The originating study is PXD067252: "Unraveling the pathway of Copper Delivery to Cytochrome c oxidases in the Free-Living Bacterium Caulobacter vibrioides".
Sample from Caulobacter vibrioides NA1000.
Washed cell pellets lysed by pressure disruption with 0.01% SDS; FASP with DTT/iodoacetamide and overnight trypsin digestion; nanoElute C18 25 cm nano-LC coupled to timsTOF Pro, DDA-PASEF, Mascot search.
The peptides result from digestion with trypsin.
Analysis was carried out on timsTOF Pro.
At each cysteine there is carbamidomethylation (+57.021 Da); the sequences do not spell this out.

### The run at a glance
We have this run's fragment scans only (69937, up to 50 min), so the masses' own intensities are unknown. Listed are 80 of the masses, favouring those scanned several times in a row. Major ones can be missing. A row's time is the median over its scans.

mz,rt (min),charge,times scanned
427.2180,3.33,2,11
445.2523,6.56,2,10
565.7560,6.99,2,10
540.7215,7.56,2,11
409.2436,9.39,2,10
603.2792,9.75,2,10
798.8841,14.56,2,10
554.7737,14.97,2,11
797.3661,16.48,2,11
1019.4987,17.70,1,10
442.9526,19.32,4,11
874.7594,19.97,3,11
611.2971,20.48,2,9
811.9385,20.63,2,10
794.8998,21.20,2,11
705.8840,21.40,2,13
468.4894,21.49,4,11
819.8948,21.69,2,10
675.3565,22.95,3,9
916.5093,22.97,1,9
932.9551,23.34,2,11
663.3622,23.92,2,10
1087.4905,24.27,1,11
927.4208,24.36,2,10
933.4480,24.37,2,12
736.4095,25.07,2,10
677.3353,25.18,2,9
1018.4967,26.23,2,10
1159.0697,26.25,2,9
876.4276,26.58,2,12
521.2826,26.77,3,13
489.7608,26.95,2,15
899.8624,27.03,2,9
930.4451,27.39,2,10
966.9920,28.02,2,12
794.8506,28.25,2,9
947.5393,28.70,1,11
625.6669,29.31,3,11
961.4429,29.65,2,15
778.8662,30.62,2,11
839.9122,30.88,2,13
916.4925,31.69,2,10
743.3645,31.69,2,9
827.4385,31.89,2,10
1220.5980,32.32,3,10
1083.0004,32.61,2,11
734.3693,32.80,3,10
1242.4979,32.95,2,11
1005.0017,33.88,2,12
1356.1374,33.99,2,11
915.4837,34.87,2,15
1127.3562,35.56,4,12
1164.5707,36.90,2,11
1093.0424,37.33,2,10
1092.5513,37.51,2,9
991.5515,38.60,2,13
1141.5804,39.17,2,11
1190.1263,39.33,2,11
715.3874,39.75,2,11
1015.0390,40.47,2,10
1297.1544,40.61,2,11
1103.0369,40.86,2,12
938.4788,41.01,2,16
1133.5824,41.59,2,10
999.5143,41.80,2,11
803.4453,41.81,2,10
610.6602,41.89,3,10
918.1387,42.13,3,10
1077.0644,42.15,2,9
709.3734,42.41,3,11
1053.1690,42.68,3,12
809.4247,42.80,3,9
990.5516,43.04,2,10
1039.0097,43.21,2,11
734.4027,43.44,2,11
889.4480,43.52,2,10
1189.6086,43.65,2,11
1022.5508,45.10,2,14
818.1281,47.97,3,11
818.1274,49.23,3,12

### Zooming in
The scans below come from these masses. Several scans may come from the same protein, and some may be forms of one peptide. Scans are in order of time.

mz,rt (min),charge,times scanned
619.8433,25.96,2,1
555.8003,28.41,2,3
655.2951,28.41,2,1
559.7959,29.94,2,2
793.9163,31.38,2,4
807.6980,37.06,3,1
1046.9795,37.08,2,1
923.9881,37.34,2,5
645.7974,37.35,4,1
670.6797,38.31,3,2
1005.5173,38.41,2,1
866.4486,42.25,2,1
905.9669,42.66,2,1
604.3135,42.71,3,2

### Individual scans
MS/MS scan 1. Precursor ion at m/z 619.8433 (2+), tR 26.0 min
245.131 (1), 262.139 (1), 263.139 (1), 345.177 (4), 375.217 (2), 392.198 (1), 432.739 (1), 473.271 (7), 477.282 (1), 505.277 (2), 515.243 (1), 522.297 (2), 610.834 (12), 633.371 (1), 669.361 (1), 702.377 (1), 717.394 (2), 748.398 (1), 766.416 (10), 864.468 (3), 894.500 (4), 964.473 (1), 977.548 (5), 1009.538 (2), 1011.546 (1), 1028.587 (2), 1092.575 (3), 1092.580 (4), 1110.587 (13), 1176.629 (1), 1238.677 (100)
Explained peaks: y2 +DK (262.139), y3 +I (375.217), y4 +F (522.297), y5 +F (669.361), y6 +P (766.416), y7 +K (894.500), y8 +D (1009.538), y8^2 (505.277), y9 +T (1110.587), b3 +KTD (345.177), b4 +K (473.271), b6 +PF (717.394), b7 +F (864.468), b7^2 (432.739), b8 +I (977.548), b9 +D (1092.575), y6-H2O (748.398), precursor-H2O^2 (610.834), precursor (1238.677), int PFF (392.198)
Possible identities:
1) KTDKPFFIDK (confidence 99%)

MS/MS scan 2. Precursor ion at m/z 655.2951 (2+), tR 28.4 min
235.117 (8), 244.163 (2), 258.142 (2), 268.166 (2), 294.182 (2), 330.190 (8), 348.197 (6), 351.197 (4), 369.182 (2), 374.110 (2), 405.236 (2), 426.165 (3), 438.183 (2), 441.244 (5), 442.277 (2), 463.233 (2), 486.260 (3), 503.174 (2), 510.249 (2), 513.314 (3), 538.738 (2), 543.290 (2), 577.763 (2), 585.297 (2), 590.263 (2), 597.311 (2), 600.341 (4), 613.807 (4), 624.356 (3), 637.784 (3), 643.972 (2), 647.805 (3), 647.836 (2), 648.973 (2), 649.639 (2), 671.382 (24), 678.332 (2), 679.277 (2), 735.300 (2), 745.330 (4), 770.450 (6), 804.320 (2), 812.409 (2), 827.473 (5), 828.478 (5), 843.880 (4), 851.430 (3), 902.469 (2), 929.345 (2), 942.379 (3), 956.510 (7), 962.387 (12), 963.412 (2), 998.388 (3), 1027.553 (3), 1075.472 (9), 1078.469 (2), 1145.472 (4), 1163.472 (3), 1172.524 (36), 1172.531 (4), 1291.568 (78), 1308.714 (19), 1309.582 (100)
Explained peaks: y2 +FK (294.182), y3 +G (351.197), y5 +FS (585.297), y6 +C (745.330), y8 +GC (962.387), y9 +L (1075.472), y10 +P (1172.524), b2 +HP (235.117), b3 +L (348.197), b10 (1163.472), y10-H2O^2 (577.763), b3-H2O (330.190), b9-H2O (998.388), b10-H2O (1145.472), precursor (1309.582), int PLG (268.166)
Possible identities:
1) HPLGCCFSGFK (confidence 99%)

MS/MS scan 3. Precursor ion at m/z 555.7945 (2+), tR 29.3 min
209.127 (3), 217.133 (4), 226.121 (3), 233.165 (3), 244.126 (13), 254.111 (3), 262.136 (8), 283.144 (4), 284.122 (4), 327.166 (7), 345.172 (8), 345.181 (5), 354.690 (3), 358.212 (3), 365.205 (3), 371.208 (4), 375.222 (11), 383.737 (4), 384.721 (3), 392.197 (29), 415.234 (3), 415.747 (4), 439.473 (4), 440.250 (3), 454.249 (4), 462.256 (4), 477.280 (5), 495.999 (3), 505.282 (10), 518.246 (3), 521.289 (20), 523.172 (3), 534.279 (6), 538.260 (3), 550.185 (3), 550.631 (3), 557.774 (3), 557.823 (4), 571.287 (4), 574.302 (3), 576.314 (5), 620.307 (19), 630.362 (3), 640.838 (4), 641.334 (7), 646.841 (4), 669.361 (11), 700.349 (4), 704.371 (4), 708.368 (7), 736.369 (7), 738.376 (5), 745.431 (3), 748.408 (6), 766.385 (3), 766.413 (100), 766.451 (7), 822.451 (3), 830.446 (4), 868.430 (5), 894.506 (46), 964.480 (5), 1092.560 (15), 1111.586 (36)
Against scan 1, the neutral mass is about 128.10 Da lighter. Recurring here: scan 1's y2, y3, y5, y6 and y7. Shifted by that mass: that scan's b4 to 345.181 (b3 here), b7 to 736.369 (b6 here), b9 to 964.480 (b8 here).
Explained peaks: y2 +DK (262.136), y3 +I (375.222), y5 +FF (669.361), y6 +P (766.413), y7 +K (894.506), b3 +TDK (345.181), b6 +PFF (736.369), b8 +ID (964.480), y2-H2O (244.126), y6-H2O (748.408), b3-H2O (327.166), b5-H2O (571.287), a6 (708.368), int PFF (392.197), int PFFI (505.282), int PFFID (620.307)
Possible identities:
1) TDKPFFIDK (confidence 99%)

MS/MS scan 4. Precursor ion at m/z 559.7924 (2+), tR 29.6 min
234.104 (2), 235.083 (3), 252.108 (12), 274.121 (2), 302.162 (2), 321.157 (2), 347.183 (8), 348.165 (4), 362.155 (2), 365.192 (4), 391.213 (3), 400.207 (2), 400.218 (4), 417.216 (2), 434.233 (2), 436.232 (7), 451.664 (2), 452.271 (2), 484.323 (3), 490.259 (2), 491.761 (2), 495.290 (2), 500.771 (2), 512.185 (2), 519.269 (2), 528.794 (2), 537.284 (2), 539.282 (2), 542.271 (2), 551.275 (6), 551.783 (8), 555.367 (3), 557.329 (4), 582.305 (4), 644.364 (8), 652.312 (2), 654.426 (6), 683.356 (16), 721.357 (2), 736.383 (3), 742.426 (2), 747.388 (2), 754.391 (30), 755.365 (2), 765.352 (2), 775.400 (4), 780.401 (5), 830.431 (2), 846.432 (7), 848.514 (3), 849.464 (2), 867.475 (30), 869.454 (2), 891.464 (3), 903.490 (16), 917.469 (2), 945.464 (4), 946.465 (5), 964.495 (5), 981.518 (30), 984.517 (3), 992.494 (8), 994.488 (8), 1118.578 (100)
Explained peaks: y4 (582.305), y5 +T (683.356), y6 +A (754.391), y7 +L (867.475), y8 +N (981.518), b2 +HN (252.108), b3 +L (365.192), b4 +A (436.232), b5 +T (537.284), y2-NH3 (321.157), y3-NH3 (434.233), y6-H2O (736.383), y7-H2O (849.464), y8-NH3 (964.495), b2-NH3 (235.083), b3-H2O (347.183), b3-NH3 (348.165), b5-H2O (519.269), precursor-NH3^2 (551.275), precursor (1118.578), int NLAT (400.218), int LATM (417.216)
Possible identities:
1) HNLATMLYR (confidence 99%)

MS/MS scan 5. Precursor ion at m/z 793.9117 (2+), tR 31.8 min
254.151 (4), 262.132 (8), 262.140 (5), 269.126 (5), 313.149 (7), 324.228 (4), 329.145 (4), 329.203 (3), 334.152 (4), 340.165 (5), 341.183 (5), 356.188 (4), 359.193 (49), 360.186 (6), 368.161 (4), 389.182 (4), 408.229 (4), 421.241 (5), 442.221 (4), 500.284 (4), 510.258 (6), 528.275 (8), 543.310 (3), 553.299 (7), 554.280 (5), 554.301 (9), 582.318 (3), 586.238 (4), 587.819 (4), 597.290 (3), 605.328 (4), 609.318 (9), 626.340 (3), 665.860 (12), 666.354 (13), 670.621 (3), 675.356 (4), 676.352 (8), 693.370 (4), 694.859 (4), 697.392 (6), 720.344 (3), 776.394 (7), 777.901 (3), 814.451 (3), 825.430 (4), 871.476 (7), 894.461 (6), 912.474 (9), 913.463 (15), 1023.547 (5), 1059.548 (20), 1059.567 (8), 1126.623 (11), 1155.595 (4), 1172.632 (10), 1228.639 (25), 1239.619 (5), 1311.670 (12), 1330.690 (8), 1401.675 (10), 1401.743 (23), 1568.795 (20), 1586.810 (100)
Explained peaks: y2 +DK (262.140), y3 +P (359.193), y5 +IA (543.310), y10 (1059.548), y11 +L (1172.632), y13 +TG (1330.690), y13^2 (665.860), y14 +A (1401.743), b6 (528.275), b10 (913.463), b13 +MIA (1228.639), y3-H2O (341.183), y11-NH3 (1155.595), b4-H2O (340.165), b6-H2O (510.258), a6 (500.284), precursor (1586.810)
Possible identities:
1) GQATGLVSQAMIAPDK (confidence 75%)

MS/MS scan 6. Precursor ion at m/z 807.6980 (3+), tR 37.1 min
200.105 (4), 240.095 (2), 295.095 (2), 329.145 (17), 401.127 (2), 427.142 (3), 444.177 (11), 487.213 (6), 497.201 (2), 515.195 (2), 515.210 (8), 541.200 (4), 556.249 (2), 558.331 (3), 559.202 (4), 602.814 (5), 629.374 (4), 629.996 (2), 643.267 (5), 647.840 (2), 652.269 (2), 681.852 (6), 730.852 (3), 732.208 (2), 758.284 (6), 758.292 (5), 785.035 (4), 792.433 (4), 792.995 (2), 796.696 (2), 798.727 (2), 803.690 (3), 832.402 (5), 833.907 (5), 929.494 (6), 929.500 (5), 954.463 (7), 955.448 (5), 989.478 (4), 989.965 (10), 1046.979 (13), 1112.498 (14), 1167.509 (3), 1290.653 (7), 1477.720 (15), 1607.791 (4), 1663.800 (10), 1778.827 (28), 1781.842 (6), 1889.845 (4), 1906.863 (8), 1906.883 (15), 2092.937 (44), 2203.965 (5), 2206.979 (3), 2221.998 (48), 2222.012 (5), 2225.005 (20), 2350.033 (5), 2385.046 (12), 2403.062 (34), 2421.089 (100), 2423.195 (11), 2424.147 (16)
Explained peaks: y6 (558.331), y7 +A (629.374), y8 +Y (792.433), y9 +H (929.494), y11^2 +FQ (602.814), y13^2 +AS (681.852), y14 +D (1477.720), y15 +W (1663.800), y15^2 (832.402), y16 +D (1778.827), y17 +Q (1906.883), y18^2 +A (989.478), y19 +D (2092.937), y19^2 (1046.979), y20 +E (2221.998), y21 +Q (2350.033), b2 +AQ (200.105), b3 +E (329.145), b4 +D (444.177), b5 +A (515.210), b6 +Q (643.267), b7 +D (758.292), y14-NH3^2 (730.852), y17-NH3 (1889.845), y20-H2O (2203.965), b4-NH3 (427.142), b5-H2O (497.201), a5 (487.213), precursor (2421.089)
Possible identities:
1) AQEDAQDWDASFQHYAAGAAIR (confidence 99%)

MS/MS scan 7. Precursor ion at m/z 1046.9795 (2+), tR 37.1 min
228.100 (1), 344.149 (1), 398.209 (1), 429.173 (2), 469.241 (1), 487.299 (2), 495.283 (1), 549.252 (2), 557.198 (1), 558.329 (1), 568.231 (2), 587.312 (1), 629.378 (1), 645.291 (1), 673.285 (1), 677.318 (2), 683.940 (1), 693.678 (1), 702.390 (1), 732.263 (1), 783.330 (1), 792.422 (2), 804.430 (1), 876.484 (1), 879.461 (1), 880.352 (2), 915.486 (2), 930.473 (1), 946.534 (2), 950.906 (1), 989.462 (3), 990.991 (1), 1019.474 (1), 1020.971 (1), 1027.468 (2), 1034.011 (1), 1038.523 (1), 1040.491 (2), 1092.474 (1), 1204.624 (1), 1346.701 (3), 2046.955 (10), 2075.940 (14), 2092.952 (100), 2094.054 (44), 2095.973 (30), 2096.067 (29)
Against scan 6, the neutral mass is about 328.13 Da lighter. The peaks in common include scan 6's y6, y7, y8 and y18^2.
Explained peaks: y5 (487.299), y6 +A (558.329), y7 +A (629.378), y8 +Y (792.422), y11 +FQH (1204.624), y18^2 (989.462), b18-H2O^2 (950.906), precursor (2092.952)
Possible identities:
1) DAQDWDASFQHYAAGAAIR (confidence 85%)

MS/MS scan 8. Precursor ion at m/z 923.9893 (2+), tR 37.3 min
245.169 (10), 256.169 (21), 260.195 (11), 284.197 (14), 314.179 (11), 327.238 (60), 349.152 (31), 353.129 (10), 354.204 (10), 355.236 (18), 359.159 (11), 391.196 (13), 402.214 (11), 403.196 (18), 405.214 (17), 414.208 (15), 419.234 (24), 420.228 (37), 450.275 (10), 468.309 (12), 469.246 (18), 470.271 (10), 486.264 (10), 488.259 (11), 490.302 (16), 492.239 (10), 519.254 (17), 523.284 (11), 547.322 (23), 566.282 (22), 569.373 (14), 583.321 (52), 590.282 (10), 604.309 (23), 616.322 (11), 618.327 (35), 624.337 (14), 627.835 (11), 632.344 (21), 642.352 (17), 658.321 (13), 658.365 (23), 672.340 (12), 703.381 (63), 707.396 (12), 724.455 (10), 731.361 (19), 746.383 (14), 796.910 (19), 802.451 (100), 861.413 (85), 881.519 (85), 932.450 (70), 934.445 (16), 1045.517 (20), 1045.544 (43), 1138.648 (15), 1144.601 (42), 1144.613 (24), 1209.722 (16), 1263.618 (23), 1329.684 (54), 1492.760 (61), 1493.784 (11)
Explained peaks: y4 (486.264), y5 +P (583.321), y6 +Y (746.383), y7 +D (861.413), y8 +A (932.450), y9 +L (1045.544), y10 +V (1144.601), y12 +GQ (1329.684), y13 +Y (1492.760), b3 +AIA (256.169), b4 +V (355.236), b7 +YGQ (703.381), b8 +V (802.451), y4-NH3 (469.246), y11-H2O^2 (627.835), a4 (327.238), int IAV (284.197), int YGQ (349.152), int AVYG (391.196)
Possible identities:
1) AIAVYGQVLADYPNQPK (confidence 99%)

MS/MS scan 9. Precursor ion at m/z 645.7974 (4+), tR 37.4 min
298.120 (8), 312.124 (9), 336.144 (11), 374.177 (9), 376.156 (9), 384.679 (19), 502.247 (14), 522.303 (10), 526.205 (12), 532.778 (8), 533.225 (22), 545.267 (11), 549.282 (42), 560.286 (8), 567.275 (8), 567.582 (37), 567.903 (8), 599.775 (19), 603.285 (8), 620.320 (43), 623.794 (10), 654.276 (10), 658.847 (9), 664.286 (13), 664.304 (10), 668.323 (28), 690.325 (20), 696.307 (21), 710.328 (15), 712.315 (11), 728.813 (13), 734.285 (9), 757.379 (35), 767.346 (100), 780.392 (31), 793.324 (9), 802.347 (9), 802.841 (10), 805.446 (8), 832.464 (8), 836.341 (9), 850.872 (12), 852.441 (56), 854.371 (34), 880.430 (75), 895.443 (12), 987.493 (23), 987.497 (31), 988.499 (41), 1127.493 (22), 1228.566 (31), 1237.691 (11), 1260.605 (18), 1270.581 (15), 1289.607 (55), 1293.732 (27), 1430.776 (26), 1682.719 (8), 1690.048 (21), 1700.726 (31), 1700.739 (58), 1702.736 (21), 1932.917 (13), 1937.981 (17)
Explained peaks: y4 (533.225), y7 +SPH (854.371), y9 +CL (1127.493), y10^2 +A (599.775), y11^2 +E (664.286), y12^2 +E (728.813), y13^2 +F (802.347), y14 +P (1700.739), y14^2 (850.872), y14^3 (567.582), b6 (710.328), b7 +G (767.346), b8 +L (880.430), y13-H2O^2 (793.324), y14-H2O (1682.719), a8 (852.441), int LDHC (526.205), int PFEEAC (734.285)
Possible identities:
1) ALLDHCGLPFEEACLSPHENDR (confidence 90%)

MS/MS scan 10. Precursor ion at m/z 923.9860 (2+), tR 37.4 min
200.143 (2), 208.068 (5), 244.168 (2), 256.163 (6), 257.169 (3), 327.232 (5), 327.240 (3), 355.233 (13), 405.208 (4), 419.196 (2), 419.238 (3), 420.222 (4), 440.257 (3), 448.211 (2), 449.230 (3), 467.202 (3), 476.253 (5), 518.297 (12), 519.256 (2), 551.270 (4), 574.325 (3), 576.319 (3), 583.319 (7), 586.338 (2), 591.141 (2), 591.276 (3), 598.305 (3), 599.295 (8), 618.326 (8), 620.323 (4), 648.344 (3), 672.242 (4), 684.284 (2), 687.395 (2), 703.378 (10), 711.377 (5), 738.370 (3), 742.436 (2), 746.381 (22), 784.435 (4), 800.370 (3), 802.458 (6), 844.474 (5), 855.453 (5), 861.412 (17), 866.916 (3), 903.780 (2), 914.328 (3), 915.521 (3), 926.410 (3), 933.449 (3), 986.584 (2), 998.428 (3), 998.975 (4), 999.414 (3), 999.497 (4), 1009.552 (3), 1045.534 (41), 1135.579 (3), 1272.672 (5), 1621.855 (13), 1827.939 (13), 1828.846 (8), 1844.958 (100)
The same precursor as scan 8 and at about the same time. Recurring here: scan 8's b3, b4, b7, b8, y5, y6, y7 and y9.
Explained peaks: y2 +PK (244.168), y5 +PNQ (583.319), y6 +Y (746.381), y7 +D (861.412), y9 +LA (1045.534), y11 +QV (1272.672), b3 +AIA (256.163), b4 +V (355.233), b5 +Y (518.297), b7 +GQ (703.378), b8 +V (802.458), b9 +L (915.521), b10 +A (986.584), y13-NH3^2 (738.370), b8-H2O (784.435), a4 (327.240)
Possible identities:
1) AIAVYGQVLADYPNQPK (confidence 99%)

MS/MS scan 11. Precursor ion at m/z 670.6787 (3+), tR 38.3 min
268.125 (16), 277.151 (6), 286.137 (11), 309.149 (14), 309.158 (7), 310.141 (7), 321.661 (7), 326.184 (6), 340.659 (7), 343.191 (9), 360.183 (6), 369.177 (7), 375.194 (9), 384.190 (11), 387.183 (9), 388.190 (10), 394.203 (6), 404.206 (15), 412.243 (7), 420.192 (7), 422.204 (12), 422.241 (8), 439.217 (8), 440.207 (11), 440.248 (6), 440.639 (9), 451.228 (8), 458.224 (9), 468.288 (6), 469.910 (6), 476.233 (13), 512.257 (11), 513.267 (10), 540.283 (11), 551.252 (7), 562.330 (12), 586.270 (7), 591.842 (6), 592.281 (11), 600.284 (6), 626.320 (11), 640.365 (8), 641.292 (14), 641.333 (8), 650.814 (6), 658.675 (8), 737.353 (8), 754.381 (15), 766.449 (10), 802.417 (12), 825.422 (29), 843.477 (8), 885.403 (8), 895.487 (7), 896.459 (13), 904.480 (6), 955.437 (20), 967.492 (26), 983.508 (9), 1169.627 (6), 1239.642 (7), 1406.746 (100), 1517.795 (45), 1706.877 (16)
Explained peaks: y3 +AER (375.194), y4 +H (512.257), y5 +E (641.292), y6 +L (754.381), y7 +A (825.422), y8 +A (896.459), y9 +A (967.492), y14 (1406.746), y18^2 (904.480), b5 (476.233), b18 (1706.877), y6-NH3 (737.353), y6-NH3^2 (369.177), y7-H2O^2 (404.206), y15-NH3 (1517.795), b3-H2O (286.137), b4-H2O (387.183), b5-H2O (458.224), b14-NH3 (1239.642), int PAASL (440.248), int ALEH (451.228)
Possible identities:
1) TTTTAQPAASLAAALEHAER (confidence 99%)

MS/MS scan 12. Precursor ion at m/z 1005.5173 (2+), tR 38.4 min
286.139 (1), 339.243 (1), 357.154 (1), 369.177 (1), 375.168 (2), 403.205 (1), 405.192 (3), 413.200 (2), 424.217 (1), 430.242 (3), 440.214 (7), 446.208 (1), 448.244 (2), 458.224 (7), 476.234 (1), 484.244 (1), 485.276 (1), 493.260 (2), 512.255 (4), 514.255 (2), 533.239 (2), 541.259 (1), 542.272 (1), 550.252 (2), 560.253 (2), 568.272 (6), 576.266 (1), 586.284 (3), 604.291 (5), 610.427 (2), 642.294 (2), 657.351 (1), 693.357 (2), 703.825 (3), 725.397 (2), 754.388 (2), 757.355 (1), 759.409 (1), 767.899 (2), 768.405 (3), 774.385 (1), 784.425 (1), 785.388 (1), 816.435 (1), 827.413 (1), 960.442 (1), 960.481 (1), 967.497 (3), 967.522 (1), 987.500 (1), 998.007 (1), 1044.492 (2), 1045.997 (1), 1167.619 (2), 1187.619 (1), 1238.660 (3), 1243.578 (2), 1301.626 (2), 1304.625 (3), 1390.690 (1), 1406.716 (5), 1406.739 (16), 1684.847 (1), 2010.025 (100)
Same neutral mass as scan 11, at another charge and at about the same time. Shared peaks include scan 11's b5, y4, y6, y9 and y14.
Explained peaks: y4 (512.255), y6 +LE (754.388), y9 +AAA (967.497), y11 +SL (1167.619), y12 +A (1238.660), y14 +PA (1406.739), y15^2 +Q (767.899), b4 (405.192), b5 +A (476.234), b6 +Q (604.291), b3-H2O (286.139), b5-H2O (458.224), b6-H2O (586.284), precursor (2010.025)
Possible identities:
1) TTTTAQPAASLAAALEHAER (confidence 90%)

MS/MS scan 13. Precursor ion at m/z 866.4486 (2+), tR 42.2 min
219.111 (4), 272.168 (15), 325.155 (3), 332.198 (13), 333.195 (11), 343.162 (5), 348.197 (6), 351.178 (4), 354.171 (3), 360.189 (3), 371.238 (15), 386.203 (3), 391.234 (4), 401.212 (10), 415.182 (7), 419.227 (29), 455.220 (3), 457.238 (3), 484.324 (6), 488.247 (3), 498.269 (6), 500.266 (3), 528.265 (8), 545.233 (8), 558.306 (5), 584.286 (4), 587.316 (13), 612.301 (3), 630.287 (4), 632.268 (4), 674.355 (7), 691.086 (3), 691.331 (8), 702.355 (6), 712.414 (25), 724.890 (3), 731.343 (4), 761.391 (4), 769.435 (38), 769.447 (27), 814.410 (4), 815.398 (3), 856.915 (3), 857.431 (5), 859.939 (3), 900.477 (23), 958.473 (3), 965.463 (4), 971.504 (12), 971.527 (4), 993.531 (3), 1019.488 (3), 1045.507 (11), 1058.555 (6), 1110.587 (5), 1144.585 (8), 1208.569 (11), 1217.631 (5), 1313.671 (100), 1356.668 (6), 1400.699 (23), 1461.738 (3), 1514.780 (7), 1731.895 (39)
Explained peaks: y2 +PR (272.168), y3 +V (371.238), y4 +L (484.324), y6 +PM (712.414), y7 +G (769.435), y8 +M (900.477), y9 +A (971.527), y10 +S (1058.555), y13 +PAS (1313.671), y14 +S (1400.699), b2 +AF (219.111), b3 +L (332.198), b4 +S (419.227), b6 +PA (587.316), b7 +S (674.355), b8 +S (761.391), b4-H2O (401.212), b5-H2O (498.269), b9-H2O (814.410), a4 (391.234), precursor-H2O^2 (857.431), precursor (1731.895), int SPAS (343.162)
Possible identities:
1) AFLSPASSAMGPMLVPR (confidence 99%)

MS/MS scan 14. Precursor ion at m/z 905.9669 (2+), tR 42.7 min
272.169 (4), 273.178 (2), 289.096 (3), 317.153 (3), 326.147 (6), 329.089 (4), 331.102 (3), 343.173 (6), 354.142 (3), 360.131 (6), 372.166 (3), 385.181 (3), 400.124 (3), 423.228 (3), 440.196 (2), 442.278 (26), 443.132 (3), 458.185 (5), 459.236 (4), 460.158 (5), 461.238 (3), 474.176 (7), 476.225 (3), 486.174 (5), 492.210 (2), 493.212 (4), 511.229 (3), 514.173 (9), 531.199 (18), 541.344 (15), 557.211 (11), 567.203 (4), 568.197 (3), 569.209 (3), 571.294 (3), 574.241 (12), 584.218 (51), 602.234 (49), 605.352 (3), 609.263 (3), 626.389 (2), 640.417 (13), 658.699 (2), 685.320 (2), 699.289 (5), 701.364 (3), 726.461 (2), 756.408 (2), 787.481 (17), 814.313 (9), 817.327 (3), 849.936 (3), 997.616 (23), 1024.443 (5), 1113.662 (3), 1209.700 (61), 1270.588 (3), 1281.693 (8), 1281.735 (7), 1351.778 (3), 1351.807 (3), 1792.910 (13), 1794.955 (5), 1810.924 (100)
Explained peaks: y2 +PR (272.169), y4 +GL (442.278), y5 +V (541.344), y6 +V (640.417), y7 +F (787.481), y9 +PI (997.616), y11 +PD (1209.700), y11^2 (605.352), y13 +AA (1351.778), y14^2 +C (756.408), b5 (460.158), b6 +A (531.199), b7 +A (602.234), b8 +P (699.289), b9 +D (814.313), b11 +PI (1024.443), b13 +FV (1270.588), b5-NH3 (443.132), b6-NH3 (514.173), b7-H2O (584.218), a7 (574.241), precursor (1810.924), int GCA (289.096), int GCAA (360.131)
Possible identities:
1) GGQGCAAPDPIFVVGLPR (confidence 99%)

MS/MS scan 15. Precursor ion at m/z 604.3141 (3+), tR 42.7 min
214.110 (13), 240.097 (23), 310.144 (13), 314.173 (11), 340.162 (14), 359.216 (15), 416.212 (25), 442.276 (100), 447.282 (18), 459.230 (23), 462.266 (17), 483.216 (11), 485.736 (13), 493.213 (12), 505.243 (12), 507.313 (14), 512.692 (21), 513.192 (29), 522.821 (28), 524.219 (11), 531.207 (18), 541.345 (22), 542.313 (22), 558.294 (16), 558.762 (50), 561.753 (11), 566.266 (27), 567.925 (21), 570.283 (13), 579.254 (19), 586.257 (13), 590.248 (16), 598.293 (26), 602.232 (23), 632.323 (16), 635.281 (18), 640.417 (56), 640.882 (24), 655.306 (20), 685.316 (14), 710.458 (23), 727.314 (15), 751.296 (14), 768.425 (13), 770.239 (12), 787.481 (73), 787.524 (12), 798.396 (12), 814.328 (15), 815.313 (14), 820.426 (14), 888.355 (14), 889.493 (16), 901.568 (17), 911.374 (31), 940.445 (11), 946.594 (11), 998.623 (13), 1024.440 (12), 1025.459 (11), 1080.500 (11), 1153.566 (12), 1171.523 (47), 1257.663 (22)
Same neutral mass as scan 14, at another charge and at about the same time. The peaks in common include scan 14's b6, b7, b9, b11, y4, y5, y6 and y7.
Explained peaks: y4 (442.276), y5 +V (541.345), y6 +V (640.417), y7 +F (787.481), y12^2 (640.882), b6 (531.207), b7 +A (602.232), b9 +PD (814.328), b10 +P (911.374), b11 +I (1024.440), b12 +F (1171.523), b6-H2O (513.192)
Possible identities:
1) GGQGCAAPDPIFVVGLPR (confidence 90%)

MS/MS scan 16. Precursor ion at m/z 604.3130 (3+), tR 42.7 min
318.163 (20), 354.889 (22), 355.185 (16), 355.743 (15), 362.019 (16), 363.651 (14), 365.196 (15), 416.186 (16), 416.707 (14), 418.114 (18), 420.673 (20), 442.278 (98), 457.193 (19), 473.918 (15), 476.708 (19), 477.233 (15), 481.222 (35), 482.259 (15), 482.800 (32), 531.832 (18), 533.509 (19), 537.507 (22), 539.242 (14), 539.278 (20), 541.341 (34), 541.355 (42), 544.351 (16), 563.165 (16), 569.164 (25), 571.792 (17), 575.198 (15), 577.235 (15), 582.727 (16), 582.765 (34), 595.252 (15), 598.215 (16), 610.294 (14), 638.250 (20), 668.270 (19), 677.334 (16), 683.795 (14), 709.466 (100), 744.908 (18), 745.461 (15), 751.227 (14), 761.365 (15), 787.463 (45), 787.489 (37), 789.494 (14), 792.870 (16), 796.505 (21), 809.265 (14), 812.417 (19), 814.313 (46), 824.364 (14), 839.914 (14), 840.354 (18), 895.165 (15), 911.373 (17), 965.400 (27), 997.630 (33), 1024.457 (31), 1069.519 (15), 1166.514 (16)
Same neutral mass as scan 14, in a different charge state and at about the same time. The peaks in common include scan 14's b9, b11, y4, y5, y7 and y9.
Explained peaks: y4 (442.278), y5 +V (541.341), y7 +FV (787.489), y9 +PI (997.630), b9 (814.313), b10 +P (911.373), b11 +I (1024.457)
Possible identities:
1) GGQGCAAPDPIFVVGLPR (confidence 90%)

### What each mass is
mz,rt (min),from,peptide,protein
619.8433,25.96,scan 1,KTDKPFFIDK,Tetratricopeptide repeat family protein (A0A0H3CBU7)
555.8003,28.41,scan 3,TDKPFFIDK,Tetratricopeptide repeat family protein (A0A0H3CBU7)
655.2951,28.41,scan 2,HPLGCCFSGFK,Tetratricopeptide repeat family protein (A0A0H3CBU7)
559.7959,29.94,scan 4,HNLATMLYR,Tetratricopeptide repeat family protein (A0A0H3CBU7)
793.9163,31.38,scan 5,GQATGLVSQAMIAPDK (uncertain),-
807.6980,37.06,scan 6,AQEDAQDWDASFQHYAAGAAIR,Tetratricopeptide repeat family protein (A0A0H3CBU7)
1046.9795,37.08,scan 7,DAQDWDASFQHYAAGAAIR,Tetratricopeptide repeat family protein (A0A0H3CBU7)
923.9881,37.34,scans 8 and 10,AIAVYGQVLADYPNQPK,Tetratricopeptide repeat family protein (A0A0H3CBU7)
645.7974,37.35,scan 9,ALLDHCGLPFEEACLSPHENDR,Tetratricopeptide repeat family protein (A0A0H3CBU7)
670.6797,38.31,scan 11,TTTTAQPAASLAAALEHAER,Tetratricopeptide repeat family protein (A0A0H3CBU7)
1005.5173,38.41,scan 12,TTTTAQPAASLAAALEHAER,Tetratricopeptide repeat family protein (A0A0H3CBU7)
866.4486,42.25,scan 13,AFLSPASSAMGPMLVPR,Antiporter protein (A0A0H3C6S0)
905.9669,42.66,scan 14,GGQGCAAPDPIFVVGLPR,Tetratricopeptide repeat family protein (A0A0H3CBU7)
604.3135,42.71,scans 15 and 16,GGQGCAAPDPIFVVGLPR,Tetratricopeptide repeat family protein (A0A0H3CBU7)

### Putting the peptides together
- Scans 1, 2, 3, 4, 6, 7, 8, 9, 10, 11, 12, 14, 15 and 16: 10 peptides of Tetratricopeptide repeat family protein (CCNA_03228, A0A0H3CBU7). These scans cover residues 2-21, 217-225, 266-282, 361-382, 413-430, 502-511, 537-547 and 603-624 of its 673 residues.